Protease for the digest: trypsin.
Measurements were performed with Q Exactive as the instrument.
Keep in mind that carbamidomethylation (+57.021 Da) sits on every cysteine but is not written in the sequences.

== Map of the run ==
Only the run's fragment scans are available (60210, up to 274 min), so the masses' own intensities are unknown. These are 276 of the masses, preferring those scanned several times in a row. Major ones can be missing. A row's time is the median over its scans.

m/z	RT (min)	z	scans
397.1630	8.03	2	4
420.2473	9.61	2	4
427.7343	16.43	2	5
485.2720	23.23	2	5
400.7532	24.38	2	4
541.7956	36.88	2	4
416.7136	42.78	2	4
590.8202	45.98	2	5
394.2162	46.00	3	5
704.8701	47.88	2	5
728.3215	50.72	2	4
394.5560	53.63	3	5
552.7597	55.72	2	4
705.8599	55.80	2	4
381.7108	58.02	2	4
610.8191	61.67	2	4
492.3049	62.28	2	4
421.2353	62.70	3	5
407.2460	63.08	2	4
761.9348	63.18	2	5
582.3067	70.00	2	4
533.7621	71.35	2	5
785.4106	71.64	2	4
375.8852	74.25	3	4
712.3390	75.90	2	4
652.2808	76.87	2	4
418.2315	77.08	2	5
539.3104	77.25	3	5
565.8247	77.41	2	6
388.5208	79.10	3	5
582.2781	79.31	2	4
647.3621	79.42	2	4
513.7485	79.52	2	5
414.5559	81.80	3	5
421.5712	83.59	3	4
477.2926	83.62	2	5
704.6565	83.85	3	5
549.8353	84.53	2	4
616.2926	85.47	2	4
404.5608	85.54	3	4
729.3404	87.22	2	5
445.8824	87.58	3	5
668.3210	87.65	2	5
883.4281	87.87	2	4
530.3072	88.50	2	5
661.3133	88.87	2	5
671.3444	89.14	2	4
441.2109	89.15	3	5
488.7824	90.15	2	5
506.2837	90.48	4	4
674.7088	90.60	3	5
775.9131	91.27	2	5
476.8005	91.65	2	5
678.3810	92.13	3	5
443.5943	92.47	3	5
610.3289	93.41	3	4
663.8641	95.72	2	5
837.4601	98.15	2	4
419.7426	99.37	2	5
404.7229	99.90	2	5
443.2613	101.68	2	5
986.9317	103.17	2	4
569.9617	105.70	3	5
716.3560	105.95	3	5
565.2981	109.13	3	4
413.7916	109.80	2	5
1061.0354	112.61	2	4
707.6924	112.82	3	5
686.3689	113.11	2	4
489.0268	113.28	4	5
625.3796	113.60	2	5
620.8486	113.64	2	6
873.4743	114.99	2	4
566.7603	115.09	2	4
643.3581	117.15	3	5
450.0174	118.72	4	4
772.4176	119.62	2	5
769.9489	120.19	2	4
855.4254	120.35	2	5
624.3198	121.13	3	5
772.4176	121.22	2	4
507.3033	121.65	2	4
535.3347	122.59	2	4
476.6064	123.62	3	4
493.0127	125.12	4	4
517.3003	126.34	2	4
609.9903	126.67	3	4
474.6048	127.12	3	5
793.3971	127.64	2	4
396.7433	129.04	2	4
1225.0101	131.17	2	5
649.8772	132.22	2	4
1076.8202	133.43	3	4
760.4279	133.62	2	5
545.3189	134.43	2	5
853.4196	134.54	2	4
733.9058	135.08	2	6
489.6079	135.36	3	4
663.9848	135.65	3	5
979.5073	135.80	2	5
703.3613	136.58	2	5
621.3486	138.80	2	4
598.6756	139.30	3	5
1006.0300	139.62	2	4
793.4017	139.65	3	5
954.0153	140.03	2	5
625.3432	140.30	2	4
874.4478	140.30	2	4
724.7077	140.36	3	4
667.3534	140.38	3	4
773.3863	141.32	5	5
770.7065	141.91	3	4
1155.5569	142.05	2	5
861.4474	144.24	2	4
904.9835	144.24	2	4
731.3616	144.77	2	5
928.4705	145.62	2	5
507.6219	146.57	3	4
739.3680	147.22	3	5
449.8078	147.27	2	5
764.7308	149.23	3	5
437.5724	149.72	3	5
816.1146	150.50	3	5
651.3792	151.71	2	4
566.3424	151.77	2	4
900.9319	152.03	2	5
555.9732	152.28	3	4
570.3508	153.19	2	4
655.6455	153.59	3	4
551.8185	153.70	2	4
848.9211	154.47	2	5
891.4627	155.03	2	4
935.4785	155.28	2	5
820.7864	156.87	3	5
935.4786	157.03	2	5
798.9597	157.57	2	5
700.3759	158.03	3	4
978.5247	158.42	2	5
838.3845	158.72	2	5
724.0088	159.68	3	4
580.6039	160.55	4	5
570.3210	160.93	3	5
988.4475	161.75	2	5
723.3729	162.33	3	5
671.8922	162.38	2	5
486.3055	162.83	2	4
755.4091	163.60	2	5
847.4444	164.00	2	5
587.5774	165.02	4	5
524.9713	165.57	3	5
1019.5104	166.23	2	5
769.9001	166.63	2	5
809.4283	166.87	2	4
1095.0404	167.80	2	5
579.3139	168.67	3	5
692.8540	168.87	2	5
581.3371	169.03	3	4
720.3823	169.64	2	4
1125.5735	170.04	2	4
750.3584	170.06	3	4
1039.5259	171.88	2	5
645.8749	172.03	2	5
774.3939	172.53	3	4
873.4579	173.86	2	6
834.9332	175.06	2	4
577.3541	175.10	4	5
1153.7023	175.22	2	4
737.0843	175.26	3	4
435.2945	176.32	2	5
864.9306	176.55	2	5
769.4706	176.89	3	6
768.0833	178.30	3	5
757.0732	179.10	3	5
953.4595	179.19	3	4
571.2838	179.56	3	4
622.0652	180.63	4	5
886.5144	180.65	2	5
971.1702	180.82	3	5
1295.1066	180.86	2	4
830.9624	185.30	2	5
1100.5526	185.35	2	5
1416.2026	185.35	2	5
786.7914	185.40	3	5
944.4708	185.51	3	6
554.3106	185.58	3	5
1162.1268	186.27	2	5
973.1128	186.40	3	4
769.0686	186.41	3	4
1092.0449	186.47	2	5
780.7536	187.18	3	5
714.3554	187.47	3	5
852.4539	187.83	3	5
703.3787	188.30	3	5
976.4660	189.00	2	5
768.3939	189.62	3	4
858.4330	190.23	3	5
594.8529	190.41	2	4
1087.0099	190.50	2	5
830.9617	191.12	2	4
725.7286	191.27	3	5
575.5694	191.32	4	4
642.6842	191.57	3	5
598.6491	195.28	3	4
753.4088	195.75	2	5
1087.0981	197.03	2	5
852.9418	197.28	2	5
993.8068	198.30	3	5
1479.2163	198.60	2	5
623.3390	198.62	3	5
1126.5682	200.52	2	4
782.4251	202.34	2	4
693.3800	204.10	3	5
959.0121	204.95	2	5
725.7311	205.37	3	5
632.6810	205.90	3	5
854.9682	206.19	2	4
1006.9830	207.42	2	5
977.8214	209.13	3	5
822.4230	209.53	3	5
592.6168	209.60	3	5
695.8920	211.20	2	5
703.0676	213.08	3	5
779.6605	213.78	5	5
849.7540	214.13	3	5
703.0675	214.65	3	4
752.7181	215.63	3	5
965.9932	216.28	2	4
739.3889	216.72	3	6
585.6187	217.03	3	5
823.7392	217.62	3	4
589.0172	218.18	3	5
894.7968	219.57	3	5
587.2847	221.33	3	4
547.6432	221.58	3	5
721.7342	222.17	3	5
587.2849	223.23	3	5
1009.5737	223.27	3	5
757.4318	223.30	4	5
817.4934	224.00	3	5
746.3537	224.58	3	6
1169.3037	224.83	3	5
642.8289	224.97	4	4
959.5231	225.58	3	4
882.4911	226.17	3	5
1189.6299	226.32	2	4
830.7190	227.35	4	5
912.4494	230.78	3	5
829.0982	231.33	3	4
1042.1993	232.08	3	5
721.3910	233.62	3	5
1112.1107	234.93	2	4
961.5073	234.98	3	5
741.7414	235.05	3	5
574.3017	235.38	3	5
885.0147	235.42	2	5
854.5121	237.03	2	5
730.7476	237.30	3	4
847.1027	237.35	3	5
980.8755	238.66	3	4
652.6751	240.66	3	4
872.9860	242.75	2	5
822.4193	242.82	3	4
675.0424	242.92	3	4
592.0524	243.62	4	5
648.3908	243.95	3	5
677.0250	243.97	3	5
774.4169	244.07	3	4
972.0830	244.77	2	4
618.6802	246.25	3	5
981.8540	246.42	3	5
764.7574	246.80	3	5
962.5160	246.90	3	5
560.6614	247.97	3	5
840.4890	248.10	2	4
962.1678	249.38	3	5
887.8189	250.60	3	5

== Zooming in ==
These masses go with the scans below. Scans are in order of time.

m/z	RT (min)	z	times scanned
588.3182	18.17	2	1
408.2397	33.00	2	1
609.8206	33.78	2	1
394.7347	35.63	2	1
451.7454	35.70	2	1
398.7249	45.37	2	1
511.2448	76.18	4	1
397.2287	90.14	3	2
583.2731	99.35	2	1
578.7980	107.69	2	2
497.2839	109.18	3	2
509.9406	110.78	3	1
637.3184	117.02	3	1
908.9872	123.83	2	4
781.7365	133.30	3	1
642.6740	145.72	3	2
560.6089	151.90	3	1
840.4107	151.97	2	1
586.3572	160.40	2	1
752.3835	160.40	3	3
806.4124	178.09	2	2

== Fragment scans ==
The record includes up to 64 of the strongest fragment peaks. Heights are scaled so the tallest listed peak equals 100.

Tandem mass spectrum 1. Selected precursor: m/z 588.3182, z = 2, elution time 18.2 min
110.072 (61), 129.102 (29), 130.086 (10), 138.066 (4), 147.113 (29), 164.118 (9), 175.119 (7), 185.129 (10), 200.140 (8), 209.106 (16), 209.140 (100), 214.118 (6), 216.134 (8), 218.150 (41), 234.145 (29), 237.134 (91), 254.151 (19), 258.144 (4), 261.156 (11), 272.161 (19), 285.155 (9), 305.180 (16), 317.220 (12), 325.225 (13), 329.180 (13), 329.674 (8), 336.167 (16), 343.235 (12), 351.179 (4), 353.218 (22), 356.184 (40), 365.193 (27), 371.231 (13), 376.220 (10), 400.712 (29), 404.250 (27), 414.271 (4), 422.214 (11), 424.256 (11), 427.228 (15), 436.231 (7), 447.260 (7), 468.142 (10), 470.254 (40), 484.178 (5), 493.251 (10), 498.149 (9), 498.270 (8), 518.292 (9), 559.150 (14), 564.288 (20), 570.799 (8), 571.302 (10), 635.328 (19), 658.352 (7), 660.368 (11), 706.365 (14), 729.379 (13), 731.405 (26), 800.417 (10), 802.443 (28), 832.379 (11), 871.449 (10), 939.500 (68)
Labelled peaks: H immonium (110.072) | y1-H2O (129.102) | y1-NH3 (130.086) | y1 (147.113) | a2 (209.140) | internal-AAA (214.118) | y2-H2O (216.134) | y2 (234.145) | b2 (237.134) | internal-AAAA (285.155) | y3 (305.180) | b7 2+ (329.674) | internal-HAAA (351.179) | b3-H2O (356.184) | b8 2+ (365.193) | y4 (376.220) | b9 2+ (400.712) | b10 2+ (436.231) | y5 (447.260) | y11 2+ (470.254) | y6 (518.292) | y8 (660.368) | b8 (729.379) | y9 (731.405) | b9 (800.417) | y10 (802.443) | b10 (871.449) | y11 (939.500)
Possible identities:
* HVHAAAAAAAASK (99%)

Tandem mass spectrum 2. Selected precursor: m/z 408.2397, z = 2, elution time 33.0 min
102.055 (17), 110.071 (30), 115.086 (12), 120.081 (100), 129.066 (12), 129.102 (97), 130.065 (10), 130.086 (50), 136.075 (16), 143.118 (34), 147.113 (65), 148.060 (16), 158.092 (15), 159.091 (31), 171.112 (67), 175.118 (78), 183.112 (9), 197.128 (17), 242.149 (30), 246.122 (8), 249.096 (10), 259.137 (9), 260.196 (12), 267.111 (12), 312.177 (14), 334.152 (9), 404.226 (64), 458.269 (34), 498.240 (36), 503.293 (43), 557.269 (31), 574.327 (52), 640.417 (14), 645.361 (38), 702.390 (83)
Labelled peaks: internal-GA (129.066) | a2 (143.118) | y1-NH3 (158.092) | b2 (171.112) | y1 (175.118) | b3 (242.149) | y2-NH3 (259.137) | y4 (404.226) | y5 (503.293) | y6 (574.327) | y7 (645.361) | y8 (702.390)
Possible identities:
* LGAAVGATR (95%)

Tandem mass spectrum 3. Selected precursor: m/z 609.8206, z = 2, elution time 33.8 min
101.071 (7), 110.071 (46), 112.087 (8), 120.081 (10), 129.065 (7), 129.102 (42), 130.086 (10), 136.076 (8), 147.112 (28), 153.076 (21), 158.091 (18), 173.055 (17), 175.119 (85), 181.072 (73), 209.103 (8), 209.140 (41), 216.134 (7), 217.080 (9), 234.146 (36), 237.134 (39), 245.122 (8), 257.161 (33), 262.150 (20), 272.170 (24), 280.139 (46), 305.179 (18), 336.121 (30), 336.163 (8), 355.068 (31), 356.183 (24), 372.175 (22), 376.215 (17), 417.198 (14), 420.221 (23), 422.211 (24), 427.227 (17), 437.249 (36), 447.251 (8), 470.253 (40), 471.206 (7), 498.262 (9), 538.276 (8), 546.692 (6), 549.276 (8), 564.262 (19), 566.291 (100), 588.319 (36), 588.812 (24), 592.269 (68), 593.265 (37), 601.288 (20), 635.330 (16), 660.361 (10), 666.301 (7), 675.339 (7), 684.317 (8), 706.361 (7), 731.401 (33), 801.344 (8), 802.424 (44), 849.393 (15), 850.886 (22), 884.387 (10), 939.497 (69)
Against scan 1, the neutral mass is about 43.00 Da heavier. The peaks in common include scan 1's y2, y3, y4, y5, y8, y9, y11 and y11 2+. Moved by the same mass, divided by the ion's charge: that scan's b2 to 280.139, b9 2+ to 422.211.
Labelled peaks: H immonium (110.071) | y1-H2O (129.102) | y1-NH3 (130.086) | y1 (147.112) | a1 (153.076) | b1 (181.072) | y2-H2O (216.134) | y2 (234.146) | b2 (280.139) | y3 (305.179) | y4 (376.215) | b3 (417.198) | b9 2+ (422.211) | y5 (447.251) | y11 2+ (470.253) | y8 (660.361) | y9 (731.401) | y11 (939.497)
Possible identities:
* (carb)-HVHAAAAAAAASK (90%)

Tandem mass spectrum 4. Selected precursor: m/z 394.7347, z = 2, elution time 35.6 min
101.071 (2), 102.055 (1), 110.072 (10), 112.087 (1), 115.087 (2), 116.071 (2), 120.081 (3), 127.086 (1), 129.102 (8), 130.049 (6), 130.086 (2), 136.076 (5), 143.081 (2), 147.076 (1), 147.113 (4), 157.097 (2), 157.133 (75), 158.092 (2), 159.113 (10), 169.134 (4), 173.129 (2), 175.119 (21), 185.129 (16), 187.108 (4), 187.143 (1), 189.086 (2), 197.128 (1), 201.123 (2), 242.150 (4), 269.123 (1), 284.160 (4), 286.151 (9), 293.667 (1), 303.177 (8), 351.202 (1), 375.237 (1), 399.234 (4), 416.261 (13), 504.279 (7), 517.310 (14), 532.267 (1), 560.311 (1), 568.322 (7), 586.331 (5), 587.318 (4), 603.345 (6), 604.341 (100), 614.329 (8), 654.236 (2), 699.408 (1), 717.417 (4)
Labelled peaks: Q immonium (101.071) | R-NH3 immonium (112.087) | a2 (157.133) | y1-NH3 (158.092) | internal-LS-CO (173.129) | y1 (175.119) | b2 (185.129) | internal-ST (189.086) | internal-LS (201.123) | internal-LQ (242.150) | y2-NH3 (286.151) | y5-H2O 2+ (293.667) | y2 (303.177) | y3-NH3 (399.234) | y3 (416.261) | y4 (517.310) | y5-H2O (586.331) | y5-NH3 (587.318) | y5 (604.341) | y6-H2O (699.408)
Possible identities:
* ALSTLQR (95%)

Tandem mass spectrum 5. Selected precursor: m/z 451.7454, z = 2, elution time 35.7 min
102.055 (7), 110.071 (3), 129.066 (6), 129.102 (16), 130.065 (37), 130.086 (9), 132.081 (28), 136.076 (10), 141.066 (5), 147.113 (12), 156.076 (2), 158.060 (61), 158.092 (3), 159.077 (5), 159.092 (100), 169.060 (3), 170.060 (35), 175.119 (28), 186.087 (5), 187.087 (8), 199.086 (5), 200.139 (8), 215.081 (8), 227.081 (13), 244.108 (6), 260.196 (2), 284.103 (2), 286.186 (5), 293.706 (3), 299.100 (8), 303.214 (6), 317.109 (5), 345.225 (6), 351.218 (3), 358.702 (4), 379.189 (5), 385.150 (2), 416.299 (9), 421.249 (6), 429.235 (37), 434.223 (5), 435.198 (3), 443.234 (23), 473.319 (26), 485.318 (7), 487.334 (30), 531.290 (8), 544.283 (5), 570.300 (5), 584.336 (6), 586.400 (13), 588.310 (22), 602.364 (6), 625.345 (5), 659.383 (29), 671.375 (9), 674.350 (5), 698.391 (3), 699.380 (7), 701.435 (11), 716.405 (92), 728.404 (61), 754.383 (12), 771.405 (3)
Labelled peaks: E immonium (102.055) | y1-H2O (129.102) | y1-NH3 (130.086) | y1 (147.113) | W immonium (159.092) | b2 (244.108) | y2-NH3 (286.186) | y2 (303.214) | y7 2+ (358.702) | y3 (416.299) | p-NH3 2+ (443.234) | y4 (473.319) | y5 (602.364) | y6 (659.383) | y7-H2O (698.391) | y7-NH3 (699.380) | y7 (716.405)
Possible identities:
* WGGEGLRK (99%)

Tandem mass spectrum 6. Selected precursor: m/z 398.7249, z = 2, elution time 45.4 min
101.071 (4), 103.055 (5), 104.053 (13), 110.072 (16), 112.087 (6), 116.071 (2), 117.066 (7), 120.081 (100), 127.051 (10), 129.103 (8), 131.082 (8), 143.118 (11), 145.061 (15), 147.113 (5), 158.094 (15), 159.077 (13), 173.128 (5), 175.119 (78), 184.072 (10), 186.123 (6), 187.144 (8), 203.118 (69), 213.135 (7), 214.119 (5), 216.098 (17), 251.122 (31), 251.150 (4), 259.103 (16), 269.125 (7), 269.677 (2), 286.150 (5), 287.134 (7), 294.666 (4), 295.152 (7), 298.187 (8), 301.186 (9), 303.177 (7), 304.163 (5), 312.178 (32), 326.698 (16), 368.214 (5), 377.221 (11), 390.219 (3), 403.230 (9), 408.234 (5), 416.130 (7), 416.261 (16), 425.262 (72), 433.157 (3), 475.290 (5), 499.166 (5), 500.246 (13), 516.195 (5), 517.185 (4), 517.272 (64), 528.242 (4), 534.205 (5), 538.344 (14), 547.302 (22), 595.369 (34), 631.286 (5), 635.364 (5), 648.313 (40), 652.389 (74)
Labelled peaks: H immonium (110.072) | R-NH3 immonium (112.087) | a1 (117.066) | b1 (145.061) | y1-NH3 (158.094) | y1 (175.119) | b2-H2O (184.072) | internal-LH (251.150) | b3 (259.103) | y4 2+ (269.677) | y2-NH3 (295.152) | y5 2+ (298.187) | y2 (312.178) | y6 2+ (326.698) | y3-NH3 (408.234) | y3 (425.262) | y4 (538.344) | y5 (595.369) | y6-NH3 (635.364) | y6 (652.389)
Possible identities:
* (carb)-TGGILHR (90%)

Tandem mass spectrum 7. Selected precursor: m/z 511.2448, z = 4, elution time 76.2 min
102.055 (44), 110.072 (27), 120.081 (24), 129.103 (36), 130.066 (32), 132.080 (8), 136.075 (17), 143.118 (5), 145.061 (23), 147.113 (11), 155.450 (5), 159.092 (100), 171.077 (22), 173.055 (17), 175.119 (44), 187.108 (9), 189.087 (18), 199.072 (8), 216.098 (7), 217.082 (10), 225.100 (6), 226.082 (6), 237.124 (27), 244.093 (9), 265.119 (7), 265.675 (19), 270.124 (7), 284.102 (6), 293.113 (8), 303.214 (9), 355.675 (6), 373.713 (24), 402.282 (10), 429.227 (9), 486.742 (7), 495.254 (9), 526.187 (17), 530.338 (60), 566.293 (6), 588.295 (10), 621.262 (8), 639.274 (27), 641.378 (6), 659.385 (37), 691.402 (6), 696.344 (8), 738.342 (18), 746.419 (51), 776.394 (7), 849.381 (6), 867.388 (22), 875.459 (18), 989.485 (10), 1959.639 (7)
Labelled peaks: E immonium (102.055) | H immonium (110.072) | a2 (145.061) | W immonium (159.092) | b2 (173.055) | y1 (175.119) | internal-ES-CO (189.087) | internal-ES-H2O (199.072) | internal-NE-CO (216.098) | internal-ES (217.082) | internal-SH (225.100) | internal-NE-H2O (226.082) | internal-NE (244.093) | y5 2+ (265.675) | y2 (303.214) | y7 2+ (373.713) | y3 (402.282) | y8-H2O 2+ (429.227) | y9-NH3 2+ (486.742) | y9 2+ (495.254) | b5 (526.187) | y5 (530.338) | y10 2+ (588.295) | b6-H2O (621.262) | b6 (639.274) | y6-H2O (641.378) | y6 (659.385) | b7 (738.342) | y7 (746.419) | b8-H2O (849.381) | b8 (867.388) | y8 (875.459)
Possible identities:
* DGESHLVEWNESEGAVKR (99%)

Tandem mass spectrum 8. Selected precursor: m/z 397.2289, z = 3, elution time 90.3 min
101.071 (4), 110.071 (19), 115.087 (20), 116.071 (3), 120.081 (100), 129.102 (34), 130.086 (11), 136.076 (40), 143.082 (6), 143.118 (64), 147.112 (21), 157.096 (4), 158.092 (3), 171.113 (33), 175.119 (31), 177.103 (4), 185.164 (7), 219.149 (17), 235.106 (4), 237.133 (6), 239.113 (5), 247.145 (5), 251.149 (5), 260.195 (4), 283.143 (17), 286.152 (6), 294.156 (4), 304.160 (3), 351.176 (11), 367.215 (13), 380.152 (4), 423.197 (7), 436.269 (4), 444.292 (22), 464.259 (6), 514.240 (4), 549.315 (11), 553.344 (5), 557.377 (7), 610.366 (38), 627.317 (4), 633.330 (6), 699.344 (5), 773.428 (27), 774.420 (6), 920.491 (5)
Labelled peaks: H immonium (110.071) | F immonium (120.081) | y1-H2O (129.102) | y1-NH3 (130.086) | Y immonium (136.076) | a2 (143.118) | y1 (147.112) | internal-GV (157.096) | b2 (171.113) | internal-VF-CO (219.149) | internal-VH (237.133) | internal-VF (247.145) | internal-HI (251.149) | y2 (260.195) | internal-GVH (294.156) | internal-GGVH (351.176) | y5 (553.344) | y6 (610.366) | y7 (773.428) | y8 (920.491)
Possible identities:
* VAVFYGGVHIK (99%)

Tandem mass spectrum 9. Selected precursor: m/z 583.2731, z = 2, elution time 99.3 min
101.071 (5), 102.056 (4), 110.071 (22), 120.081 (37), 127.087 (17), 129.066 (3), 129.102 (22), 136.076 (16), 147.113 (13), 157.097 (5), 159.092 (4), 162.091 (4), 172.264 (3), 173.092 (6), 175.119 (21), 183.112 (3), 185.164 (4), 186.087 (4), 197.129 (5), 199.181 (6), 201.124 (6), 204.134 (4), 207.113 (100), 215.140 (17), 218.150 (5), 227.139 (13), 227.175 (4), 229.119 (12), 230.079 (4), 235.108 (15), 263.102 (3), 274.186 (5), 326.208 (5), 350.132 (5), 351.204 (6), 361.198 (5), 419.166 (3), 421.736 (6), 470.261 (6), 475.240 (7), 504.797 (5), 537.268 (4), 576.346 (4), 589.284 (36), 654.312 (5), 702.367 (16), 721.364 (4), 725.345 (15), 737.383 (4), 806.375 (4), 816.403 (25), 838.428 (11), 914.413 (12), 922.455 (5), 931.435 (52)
Labelled peaks: F immonium (120.081) | W immonium (159.092) | y1 (175.119) | a2 (207.113) | internal-DN (230.079) | b2 (235.108) | internal-FD (263.102) | b3 (350.132) | y2 (361.198) | y3 (475.240) | y4 (589.284) | y5 (702.367) | y6 (816.403) | y7-NH3 (914.413) | y7 (931.435)
Possible identities:
* SFDNLNNWR (99%)
Another precursor seems to contribute: ELGQSLADFGK (2+, m/z 582.80): y1 (147.113) | y2 (204.134) | y3 (351.204) | y5 (537.268) | y7 (737.383) | y9 (922.455)

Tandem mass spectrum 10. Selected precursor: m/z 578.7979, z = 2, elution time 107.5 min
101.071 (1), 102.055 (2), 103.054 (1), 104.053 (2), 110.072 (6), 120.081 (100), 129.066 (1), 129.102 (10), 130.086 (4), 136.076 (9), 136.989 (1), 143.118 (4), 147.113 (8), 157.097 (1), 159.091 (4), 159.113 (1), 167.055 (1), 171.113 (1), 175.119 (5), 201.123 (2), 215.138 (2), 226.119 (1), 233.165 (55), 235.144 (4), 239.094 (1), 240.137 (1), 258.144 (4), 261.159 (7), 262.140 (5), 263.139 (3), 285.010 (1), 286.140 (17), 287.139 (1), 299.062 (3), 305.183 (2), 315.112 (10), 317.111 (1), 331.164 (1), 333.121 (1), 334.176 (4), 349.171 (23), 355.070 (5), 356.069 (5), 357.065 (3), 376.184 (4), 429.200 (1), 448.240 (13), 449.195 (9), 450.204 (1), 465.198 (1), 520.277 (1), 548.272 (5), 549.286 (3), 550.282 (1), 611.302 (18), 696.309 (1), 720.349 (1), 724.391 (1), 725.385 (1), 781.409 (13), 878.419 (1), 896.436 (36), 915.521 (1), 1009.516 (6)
Labelled peaks: F immonium (120.081) | y1-H2O (129.102) | y1-NH3 (130.086) | Y immonium (136.076) | internal-GI-CO (143.118) | y1 (147.113) | internal-GI (171.113) | a2 (233.165) | internal-YV-CO (235.144) | b2 (261.159) | y2 (262.140) | internal-YV (263.139) | internal-LDG (286.140) | y3-H2O (331.164) | internal-GIY (334.176) | y3 (349.171) | b3 (376.184) | y4 (448.240) | internal-YVSD (465.198) | y5 (611.302) | y6 (724.391) | y7 (781.409) | y8-H2O (878.419) | y8 (896.436) | y9 (1009.516)
Possible identities:
* FLDGIYVSDK (99%)

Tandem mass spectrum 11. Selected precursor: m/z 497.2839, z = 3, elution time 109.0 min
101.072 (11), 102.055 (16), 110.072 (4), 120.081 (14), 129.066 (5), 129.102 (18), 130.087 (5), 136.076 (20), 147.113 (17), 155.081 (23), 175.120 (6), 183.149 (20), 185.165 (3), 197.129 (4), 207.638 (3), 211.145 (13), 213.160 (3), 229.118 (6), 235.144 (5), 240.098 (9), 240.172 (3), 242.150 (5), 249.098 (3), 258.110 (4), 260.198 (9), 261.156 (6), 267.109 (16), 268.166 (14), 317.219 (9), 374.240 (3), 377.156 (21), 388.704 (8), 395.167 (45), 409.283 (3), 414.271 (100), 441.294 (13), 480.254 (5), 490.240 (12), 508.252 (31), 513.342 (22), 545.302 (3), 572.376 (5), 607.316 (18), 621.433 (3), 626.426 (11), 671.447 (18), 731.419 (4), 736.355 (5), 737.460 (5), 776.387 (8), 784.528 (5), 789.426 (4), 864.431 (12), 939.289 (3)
Labelled peaks: Q immonium (101.072) | a1 (102.055) | H immonium (110.072) | y1-H2O (129.102) | y1-NH3 (130.087) | y1 (147.113) | internal-PG (155.081) | internal-IV-CO (185.165) | internal-VP (197.129) | y4 2+ (207.638) | internal-IV (213.160) | internal-VE (229.118) | internal-EQ-H2O (240.098) | internal-QI (242.150) | b2-H2O (249.098) | internal-EQ (258.110) | y2 (260.198) | b2 (267.109) | internal-PGL (268.166) | y3 (317.219) | b3-H2O (377.156) | b3 (395.167) | y4 (414.271) | b8-H2O 2+ (480.254) | b4-H2O (490.240) | b4 (508.252) | y5 (513.342) | b5 (607.316) | y6 (626.426) | b6 (736.355) | y7-NH3 (737.460) | b7 (864.431)
Possible identities:
* EHQIVEQLVPGLK (99%)
Another precursor seems to contribute: LPIVVVINK (2+, m/z 497.84): b2 (211.145) | y2 (261.156) | y3 (374.240) | y5 (572.376) | b6 (621.433) | y6 (671.447) | y7 (784.528)

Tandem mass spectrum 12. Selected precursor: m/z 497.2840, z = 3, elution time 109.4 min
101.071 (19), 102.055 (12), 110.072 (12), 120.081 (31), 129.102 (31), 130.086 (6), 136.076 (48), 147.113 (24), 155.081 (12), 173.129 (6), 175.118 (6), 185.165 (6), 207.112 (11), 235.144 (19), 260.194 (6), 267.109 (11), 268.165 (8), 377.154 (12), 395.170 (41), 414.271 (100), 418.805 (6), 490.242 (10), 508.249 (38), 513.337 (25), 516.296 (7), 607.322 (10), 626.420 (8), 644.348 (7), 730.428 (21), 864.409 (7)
Same precursor as scan 11 and at about the same time. Recurring here: scan 11's b3, b4, b5, y1, y2, y4, y5 and y6.
Labelled peaks: Q immonium (101.071) | a1 (102.055) | H immonium (110.072) | y1-H2O (129.102) | y1-NH3 (130.086) | y1 (147.113) | internal-PG (155.081) | y2 (260.194) | b2 (267.109) | internal-PGL (268.165) | b3-H2O (377.154) | b3 (395.170) | y4 (414.271) | b4-H2O (490.242) | b4 (508.249) | y5 (513.337) | b5 (607.322) | y6 (626.420) | b7 (864.409)
Possible identities:
* EHQIVEQLVPGLK (99%)

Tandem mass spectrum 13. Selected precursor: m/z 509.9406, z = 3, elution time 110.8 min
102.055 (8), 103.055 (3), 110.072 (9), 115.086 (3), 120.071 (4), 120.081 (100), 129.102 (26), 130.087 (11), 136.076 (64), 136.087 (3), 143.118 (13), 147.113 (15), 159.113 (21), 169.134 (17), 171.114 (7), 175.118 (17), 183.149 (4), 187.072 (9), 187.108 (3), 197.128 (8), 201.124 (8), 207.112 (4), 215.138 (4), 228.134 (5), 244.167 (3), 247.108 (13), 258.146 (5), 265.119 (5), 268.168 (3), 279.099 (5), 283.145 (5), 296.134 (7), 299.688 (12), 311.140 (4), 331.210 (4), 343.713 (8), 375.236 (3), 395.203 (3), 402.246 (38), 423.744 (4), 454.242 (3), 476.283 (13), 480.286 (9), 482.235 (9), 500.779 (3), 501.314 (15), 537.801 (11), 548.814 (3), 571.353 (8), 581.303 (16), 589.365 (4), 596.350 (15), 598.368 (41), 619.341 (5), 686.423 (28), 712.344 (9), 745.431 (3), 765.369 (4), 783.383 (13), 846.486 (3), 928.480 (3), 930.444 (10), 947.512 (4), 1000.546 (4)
Labelled peaks: H immonium (110.072) | F immonium (120.081) | internal-VA-CO (143.118) | a2 (159.113) | internal-PV-CO (169.134) | internal-VA (171.114) | y1 (175.118) | b2 (187.108) | internal-PV (197.128) | internal-AVG (228.134) | internal-VSA (258.146) | internal-PVA (268.168) | internal-SAH (296.134) | y6 2+ (299.688) | y3 (331.210) | internal-VSAH (395.203) | y4 (402.246) | a5 (454.242) | b5 (482.235) | y5 (501.314) | b6 (581.303) | y6 (598.368) | b7 (712.344) | y7 (745.431) | b8-H2O (765.369) | b8 (783.383) | b9 (930.444) | y9 (947.512)
Possible identities:
* SVSAHVMAFPVAVGR (99%)

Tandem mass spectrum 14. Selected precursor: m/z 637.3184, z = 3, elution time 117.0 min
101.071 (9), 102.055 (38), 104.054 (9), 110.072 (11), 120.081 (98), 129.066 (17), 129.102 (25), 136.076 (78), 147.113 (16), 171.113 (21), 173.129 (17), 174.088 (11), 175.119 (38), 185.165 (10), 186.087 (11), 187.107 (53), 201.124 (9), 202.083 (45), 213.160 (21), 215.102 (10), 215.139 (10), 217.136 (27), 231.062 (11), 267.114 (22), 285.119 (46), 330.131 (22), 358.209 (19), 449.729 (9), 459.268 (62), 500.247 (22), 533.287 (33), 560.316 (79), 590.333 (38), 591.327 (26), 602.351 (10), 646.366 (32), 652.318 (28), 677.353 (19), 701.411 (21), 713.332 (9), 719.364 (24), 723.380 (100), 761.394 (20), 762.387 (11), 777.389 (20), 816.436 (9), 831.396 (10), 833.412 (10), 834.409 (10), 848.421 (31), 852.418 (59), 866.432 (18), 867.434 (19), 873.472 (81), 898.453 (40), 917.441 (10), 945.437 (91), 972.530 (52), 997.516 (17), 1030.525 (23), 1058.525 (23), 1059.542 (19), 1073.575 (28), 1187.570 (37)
Labelled peaks: E immonium (102.055) | F immonium (120.081) | Y immonium (136.076) | internal-GI (171.113) | internal-SN-CO (174.088) | y1 (175.119) | a2 (187.107) | internal-SN (202.083) | b2 (215.102) | y4 (459.268) | b4 (500.247) | y5 (560.316) | y6 (723.380) | b7 (831.396) | y7-H2O (834.409) | y14 2+ (848.421) | y7 (852.418) | a8 (917.441) | b8 (945.437) | a9 (1030.525) | b9 (1058.525) | b10 (1187.570)
Possible identities:
* DVERPFSNLEYTGINR (99%)

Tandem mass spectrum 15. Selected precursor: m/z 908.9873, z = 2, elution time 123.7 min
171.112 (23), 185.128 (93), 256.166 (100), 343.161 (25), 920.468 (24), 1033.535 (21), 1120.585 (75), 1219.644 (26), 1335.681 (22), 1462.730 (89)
Labelled peaks: internal-AV (171.112) | b2 (185.128) | b3 (256.166) | internal-VGAD (343.161) | y9 (920.468) | y11 (1120.585) | y12 (1219.644) | y15 (1462.730)
Possible identities:
* ALAVGADVSLDTATGNLTK (90%)

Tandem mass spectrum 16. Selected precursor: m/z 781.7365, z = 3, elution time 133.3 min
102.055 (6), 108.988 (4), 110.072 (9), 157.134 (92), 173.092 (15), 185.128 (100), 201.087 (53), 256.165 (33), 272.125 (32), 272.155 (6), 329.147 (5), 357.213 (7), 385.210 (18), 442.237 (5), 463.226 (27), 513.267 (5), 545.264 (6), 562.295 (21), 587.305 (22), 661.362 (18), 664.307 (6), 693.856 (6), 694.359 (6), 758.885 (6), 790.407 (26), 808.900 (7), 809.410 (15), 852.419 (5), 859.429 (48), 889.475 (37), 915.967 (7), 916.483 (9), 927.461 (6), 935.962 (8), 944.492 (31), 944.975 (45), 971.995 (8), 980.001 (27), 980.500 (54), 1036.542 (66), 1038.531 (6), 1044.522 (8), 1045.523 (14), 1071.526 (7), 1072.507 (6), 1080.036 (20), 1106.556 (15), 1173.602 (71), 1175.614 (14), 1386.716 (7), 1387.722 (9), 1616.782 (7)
Labelled peaks: E immonium (102.055) | H immonium (110.072) | a2 (157.134) | internal-AE-CO (173.092) | b2 (185.128) | internal-AE (201.087) | b3 (256.165) | internal-AEA (272.125) | internal-AEAG (329.147) | a4 (357.213) | b4 (385.210) | y5 (463.226) | b6 (513.267) | y6-NH3 (545.264) | y6 (562.295) | y11 2+ (587.305) | y7 (661.362) | y13 2+ (693.856) | y13 2+ 13C (694.359) | y8 (790.407) | y15 2+ (808.900) | y16 2+ (859.429) | y9 (889.475) | y17 2+ (915.967) | y18-NH3 2+ (935.962) | y18 2+ (944.492) | y19 2+ (980.001) | y19 2+ 13C (980.500) | y10 (1036.542) | y20 2+ (1044.522) | b11 (1071.526) | y21 2+ (1080.036) | y11 (1173.602) | y13 (1386.716) | y13 13C (1387.722)
Possible identities:
* ALAEAGLTTENVHFVEVVGSGSR (99%)

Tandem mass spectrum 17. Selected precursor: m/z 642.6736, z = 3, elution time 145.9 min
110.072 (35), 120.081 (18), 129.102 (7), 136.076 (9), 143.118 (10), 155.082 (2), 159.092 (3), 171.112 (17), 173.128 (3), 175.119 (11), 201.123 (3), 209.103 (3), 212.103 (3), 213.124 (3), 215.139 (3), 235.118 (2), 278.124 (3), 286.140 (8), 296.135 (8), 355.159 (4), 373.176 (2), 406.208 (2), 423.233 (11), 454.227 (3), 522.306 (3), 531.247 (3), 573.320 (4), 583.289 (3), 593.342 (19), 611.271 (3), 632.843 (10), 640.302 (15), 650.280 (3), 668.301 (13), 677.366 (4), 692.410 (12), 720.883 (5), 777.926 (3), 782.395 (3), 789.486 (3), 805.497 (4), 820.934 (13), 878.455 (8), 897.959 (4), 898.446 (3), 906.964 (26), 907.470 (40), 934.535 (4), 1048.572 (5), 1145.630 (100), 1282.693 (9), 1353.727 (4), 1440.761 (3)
Labelled peaks: H immonium (110.072) | F immonium (120.081) | a2 (143.118) | b2 (171.112) | internal-SL-CO (173.128) | y1 (175.119) | internal-SL (201.123) | internal-AH (209.103) | internal-PN (212.103) | internal-HP (235.118) | internal-SAH-H2O (278.124) | b3 (286.140) | internal-SAH (296.135) | b4-H2O (355.159) | b4 (373.176) | y3-NH3 (406.208) | y3 (423.233) | internal-PNEL (454.227) | y4 (522.306) | y10 2+ (573.320) | y5 (593.342) | y11-H2O 2+ (632.843) | y12 2+ (677.366) | y6 (692.410) | y13 2+ (720.883) | y7 (805.497) | y15 2+ (820.934) | y16 2+ (878.455) | y17-H2O 2+ (897.959) | y17-NH3 2+ (898.446) | y17 2+ (906.964) | y17 2+ 13C (907.470) | y8 (934.535) | y9 (1048.572) | y10 (1145.630) | y11 (1282.693) | y12 (1353.727) | y13 (1440.761)
Possible identities:
* IGDSLSAHPNELVAVFTR (99%)

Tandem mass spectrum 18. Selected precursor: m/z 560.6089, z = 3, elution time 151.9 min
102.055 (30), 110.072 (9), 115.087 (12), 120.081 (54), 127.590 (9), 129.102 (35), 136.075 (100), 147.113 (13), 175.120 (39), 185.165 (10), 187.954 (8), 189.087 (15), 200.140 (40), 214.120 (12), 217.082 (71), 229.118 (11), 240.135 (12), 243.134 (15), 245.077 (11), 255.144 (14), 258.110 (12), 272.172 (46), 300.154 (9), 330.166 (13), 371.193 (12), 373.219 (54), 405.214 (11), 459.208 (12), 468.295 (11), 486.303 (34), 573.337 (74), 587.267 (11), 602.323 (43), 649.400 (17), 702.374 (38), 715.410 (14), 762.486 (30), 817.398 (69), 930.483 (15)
Labelled peaks: E immonium (102.055) | Y immonium (136.075) | y1 (175.120) | a2 (189.087) | b2 (217.082) | internal-LD (229.118) | internal-EL (243.134) | internal-DE (245.077) | y2-NH3 (255.144) | internal-EQ (258.110) | y2 (272.172) | b3 (330.166) | internal-LEQ (371.193) | y3 (373.219) | internal-QYL (405.214) | b4 (459.208) | y4-H2O (468.295) | y4 (486.303) | y5 (573.337) | b5 (587.267) | y6 (702.374) | y7 (817.398) | y8 (930.483)
Possible identities:
* SELEQYLDESLTPR (99%)

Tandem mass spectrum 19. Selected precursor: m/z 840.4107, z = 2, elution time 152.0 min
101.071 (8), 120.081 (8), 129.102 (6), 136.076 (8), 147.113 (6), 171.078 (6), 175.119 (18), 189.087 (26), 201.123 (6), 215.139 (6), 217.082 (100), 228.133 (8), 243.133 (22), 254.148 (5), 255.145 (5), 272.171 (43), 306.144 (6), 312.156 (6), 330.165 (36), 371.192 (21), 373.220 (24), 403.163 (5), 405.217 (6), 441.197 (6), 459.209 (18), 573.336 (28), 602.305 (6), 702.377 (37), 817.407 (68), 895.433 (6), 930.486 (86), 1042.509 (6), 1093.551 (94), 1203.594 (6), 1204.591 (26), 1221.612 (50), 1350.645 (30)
Same neutral mass as scan 18, at another charge and at about the same time. Shared peaks include scan 18's b4, y1, y2, y3, y5, y6, y7 and y8.
Labelled peaks: Q immonium (101.071) | Y immonium (136.076) | y1 (175.119) | a2 (189.087) | internal-SL (201.123) | internal-LT (215.139) | b2 (217.082) | internal-EL (243.133) | y2-NH3 (255.145) | y2 (272.171) | b3-H2O (312.156) | b3 (330.165) | internal-LEQ (371.192) | y3 (373.220) | internal-QYL (405.217) | b4-H2O (441.197) | b4 (459.209) | y5 (573.336) | y10-H2O 2+ (602.305) | y6 (702.377) | y7 (817.407) | y8 (930.486) | y9 (1093.551) | y10-H2O (1203.594) | y10-NH3 (1204.591) | y10 (1221.612) | y11 (1350.645)
Possible identities:
* SELEQYLDESLTPR (99%)

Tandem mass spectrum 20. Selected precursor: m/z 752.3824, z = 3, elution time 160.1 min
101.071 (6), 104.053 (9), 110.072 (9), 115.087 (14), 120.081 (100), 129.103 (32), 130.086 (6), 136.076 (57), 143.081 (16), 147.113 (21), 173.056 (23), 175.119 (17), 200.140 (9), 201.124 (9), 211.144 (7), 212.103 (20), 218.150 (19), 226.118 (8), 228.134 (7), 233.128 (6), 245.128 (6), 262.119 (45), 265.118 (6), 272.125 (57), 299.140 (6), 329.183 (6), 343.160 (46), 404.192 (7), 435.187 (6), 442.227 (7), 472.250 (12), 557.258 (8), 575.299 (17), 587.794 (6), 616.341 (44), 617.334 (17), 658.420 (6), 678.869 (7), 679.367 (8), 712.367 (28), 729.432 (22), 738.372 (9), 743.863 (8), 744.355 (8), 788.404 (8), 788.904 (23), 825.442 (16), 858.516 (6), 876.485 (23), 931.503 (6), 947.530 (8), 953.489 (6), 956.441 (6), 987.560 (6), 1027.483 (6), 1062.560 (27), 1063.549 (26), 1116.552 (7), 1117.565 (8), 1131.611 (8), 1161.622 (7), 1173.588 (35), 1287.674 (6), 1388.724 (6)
Labelled peaks: no assignments
Possible identities: no confident match

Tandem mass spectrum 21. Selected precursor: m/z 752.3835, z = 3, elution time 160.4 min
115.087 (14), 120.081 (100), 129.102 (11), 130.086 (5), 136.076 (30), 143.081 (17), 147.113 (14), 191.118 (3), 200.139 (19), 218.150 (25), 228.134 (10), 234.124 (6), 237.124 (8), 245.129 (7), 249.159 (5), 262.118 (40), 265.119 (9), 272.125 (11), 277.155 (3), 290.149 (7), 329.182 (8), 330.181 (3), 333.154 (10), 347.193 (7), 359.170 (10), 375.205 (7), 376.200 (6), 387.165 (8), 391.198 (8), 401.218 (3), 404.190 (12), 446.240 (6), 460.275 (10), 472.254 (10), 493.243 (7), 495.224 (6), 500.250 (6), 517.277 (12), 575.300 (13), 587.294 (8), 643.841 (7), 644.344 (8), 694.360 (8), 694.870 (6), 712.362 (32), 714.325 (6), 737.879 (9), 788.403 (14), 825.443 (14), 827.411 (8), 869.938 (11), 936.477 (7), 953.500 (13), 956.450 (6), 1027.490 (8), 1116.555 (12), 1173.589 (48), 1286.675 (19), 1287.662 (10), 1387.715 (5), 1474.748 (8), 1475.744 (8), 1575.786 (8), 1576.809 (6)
Labelled peaks: a2 (115.087) | F immonium (120.081) | y1-H2O (129.102) | y1-NH3 (130.086) | Y immonium (136.076) | b2 (143.081) | y1 (147.113) | y2-H2O (200.139) | y2 (218.150) | internal-NL (228.134) | internal-FN-CO (234.124) | internal-YT-CO (237.124) | internal-LY-CO (249.159) | internal-FN (262.118) | internal-YT (265.119) | internal-LY (277.155) | b3 (290.149) | y3-H2O (329.182) | internal-AFN (333.154) | y3 (347.193) | internal-FNL (375.205) | a4 (376.200) | b4-NH3 (387.165) | internal-NLY (391.198) | b4 (404.190) | internal-AFNL (446.240) | b5-NH3 (500.250) | b5 (517.277) | y5 (575.300) | y10 2+ (587.294) | y11 2+ (643.841) | y11 2+ 13C (644.344) | y12 2+ (694.360) | y6 (712.362) | y13 2+ (737.879) | y14 2+ (788.403) | y7 (825.443) | y15 2+ (869.938) | y8-NH3 (936.477) | y8 (953.500) | y9 (1116.555) | y10 (1173.589) | y11 (1286.675) | y12 (1387.715) | y13 (1474.748) | y13 13C (1475.744) | y14 (1575.786)
Possible identities:
* AAFNLYTSTLGYQIHD(me)VEAK (65%)
* AAFNLYTSTLGYQIHDVE(me)AK (10%)
* other (25%)
Localization is not certain.

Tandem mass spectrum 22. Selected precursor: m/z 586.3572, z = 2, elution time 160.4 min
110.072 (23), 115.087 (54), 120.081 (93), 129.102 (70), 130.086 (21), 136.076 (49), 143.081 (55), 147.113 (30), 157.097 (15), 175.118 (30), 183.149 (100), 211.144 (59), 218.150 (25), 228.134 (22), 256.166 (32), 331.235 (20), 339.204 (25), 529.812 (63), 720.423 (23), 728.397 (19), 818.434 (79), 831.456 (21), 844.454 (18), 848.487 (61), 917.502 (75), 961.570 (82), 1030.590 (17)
Labelled peaks: F immonium (120.081) | y1-H2O (129.102) | y1-NH3 (130.086) | y1 (147.113) | a2 (183.149) | b2 (211.144) | y2 (218.150) | y3 (331.235) | internal-PLQ (339.204) | y9 2+ (529.812) | y6 (720.423) | b6 (728.397) | y7-NH3 (831.456) | y7 (848.487) | y8 (961.570)
Possible identities:
* LPLQEFLLAK (99%)

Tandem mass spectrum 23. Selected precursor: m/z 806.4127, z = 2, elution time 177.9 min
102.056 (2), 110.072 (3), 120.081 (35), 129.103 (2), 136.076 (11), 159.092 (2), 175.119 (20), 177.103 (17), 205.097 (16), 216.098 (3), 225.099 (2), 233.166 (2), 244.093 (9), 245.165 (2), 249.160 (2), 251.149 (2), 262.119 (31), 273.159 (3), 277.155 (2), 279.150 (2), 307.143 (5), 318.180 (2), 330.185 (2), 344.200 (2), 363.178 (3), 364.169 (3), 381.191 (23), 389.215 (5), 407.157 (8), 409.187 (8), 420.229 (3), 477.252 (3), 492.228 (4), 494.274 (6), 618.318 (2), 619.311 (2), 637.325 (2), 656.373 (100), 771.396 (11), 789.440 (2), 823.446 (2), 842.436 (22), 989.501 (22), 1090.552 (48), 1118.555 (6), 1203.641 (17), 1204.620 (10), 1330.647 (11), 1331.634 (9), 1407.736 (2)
Labelled peaks: F immonium (120.081) | y1 (175.119) | a2 (177.103) | b2 (205.097) | b3 (262.119) | internal-GFI (318.180) | a4 (381.191) | y3 (389.215) | b4 (409.187) | y6 (656.373) | y7 (771.396) | y8 (842.436) | y9 (989.501) | y10 (1090.552) | y11 (1203.641) | y13 (1407.736)
Possible identities:
* GFGFITFADPAVVDR (99%)

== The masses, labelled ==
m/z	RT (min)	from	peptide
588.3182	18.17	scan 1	HVHAAAAAAAASK
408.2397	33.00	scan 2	LGAAVGATR
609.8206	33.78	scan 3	(carb)-HVHAAAAAAAASK
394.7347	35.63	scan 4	ALSTLQR
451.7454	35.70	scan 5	WGGEGLRK
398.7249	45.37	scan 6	(carb)-TGGILHR
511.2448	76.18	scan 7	DGESHLVEWNESEGAVKR
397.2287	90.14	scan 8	VAVFYGGVHIK
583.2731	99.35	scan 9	SFDNLNNWR
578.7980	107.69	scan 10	FLDGIYVSDK
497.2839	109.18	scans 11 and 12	EHQIVEQLVPGLK
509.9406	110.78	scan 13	SVSAHVMAFPVAVGR
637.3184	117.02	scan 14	DVERPFSNLEYTGINR
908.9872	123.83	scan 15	ALAVGADVSLDTATGNLTK
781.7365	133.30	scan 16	ALAEAGLTTENVHFVEVVGSGSR
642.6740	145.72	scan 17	IGDSLSAHPNELVAVFTR
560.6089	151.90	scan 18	SELEQYLDESLTPR
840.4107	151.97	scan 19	SELEQYLDESLTPR
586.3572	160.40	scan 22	LPLQEFLLAK
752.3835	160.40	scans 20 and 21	AAFNLYTSTLGYQIHD(me)VEAK (uncertain)
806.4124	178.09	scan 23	GFGFITFADPAVVDR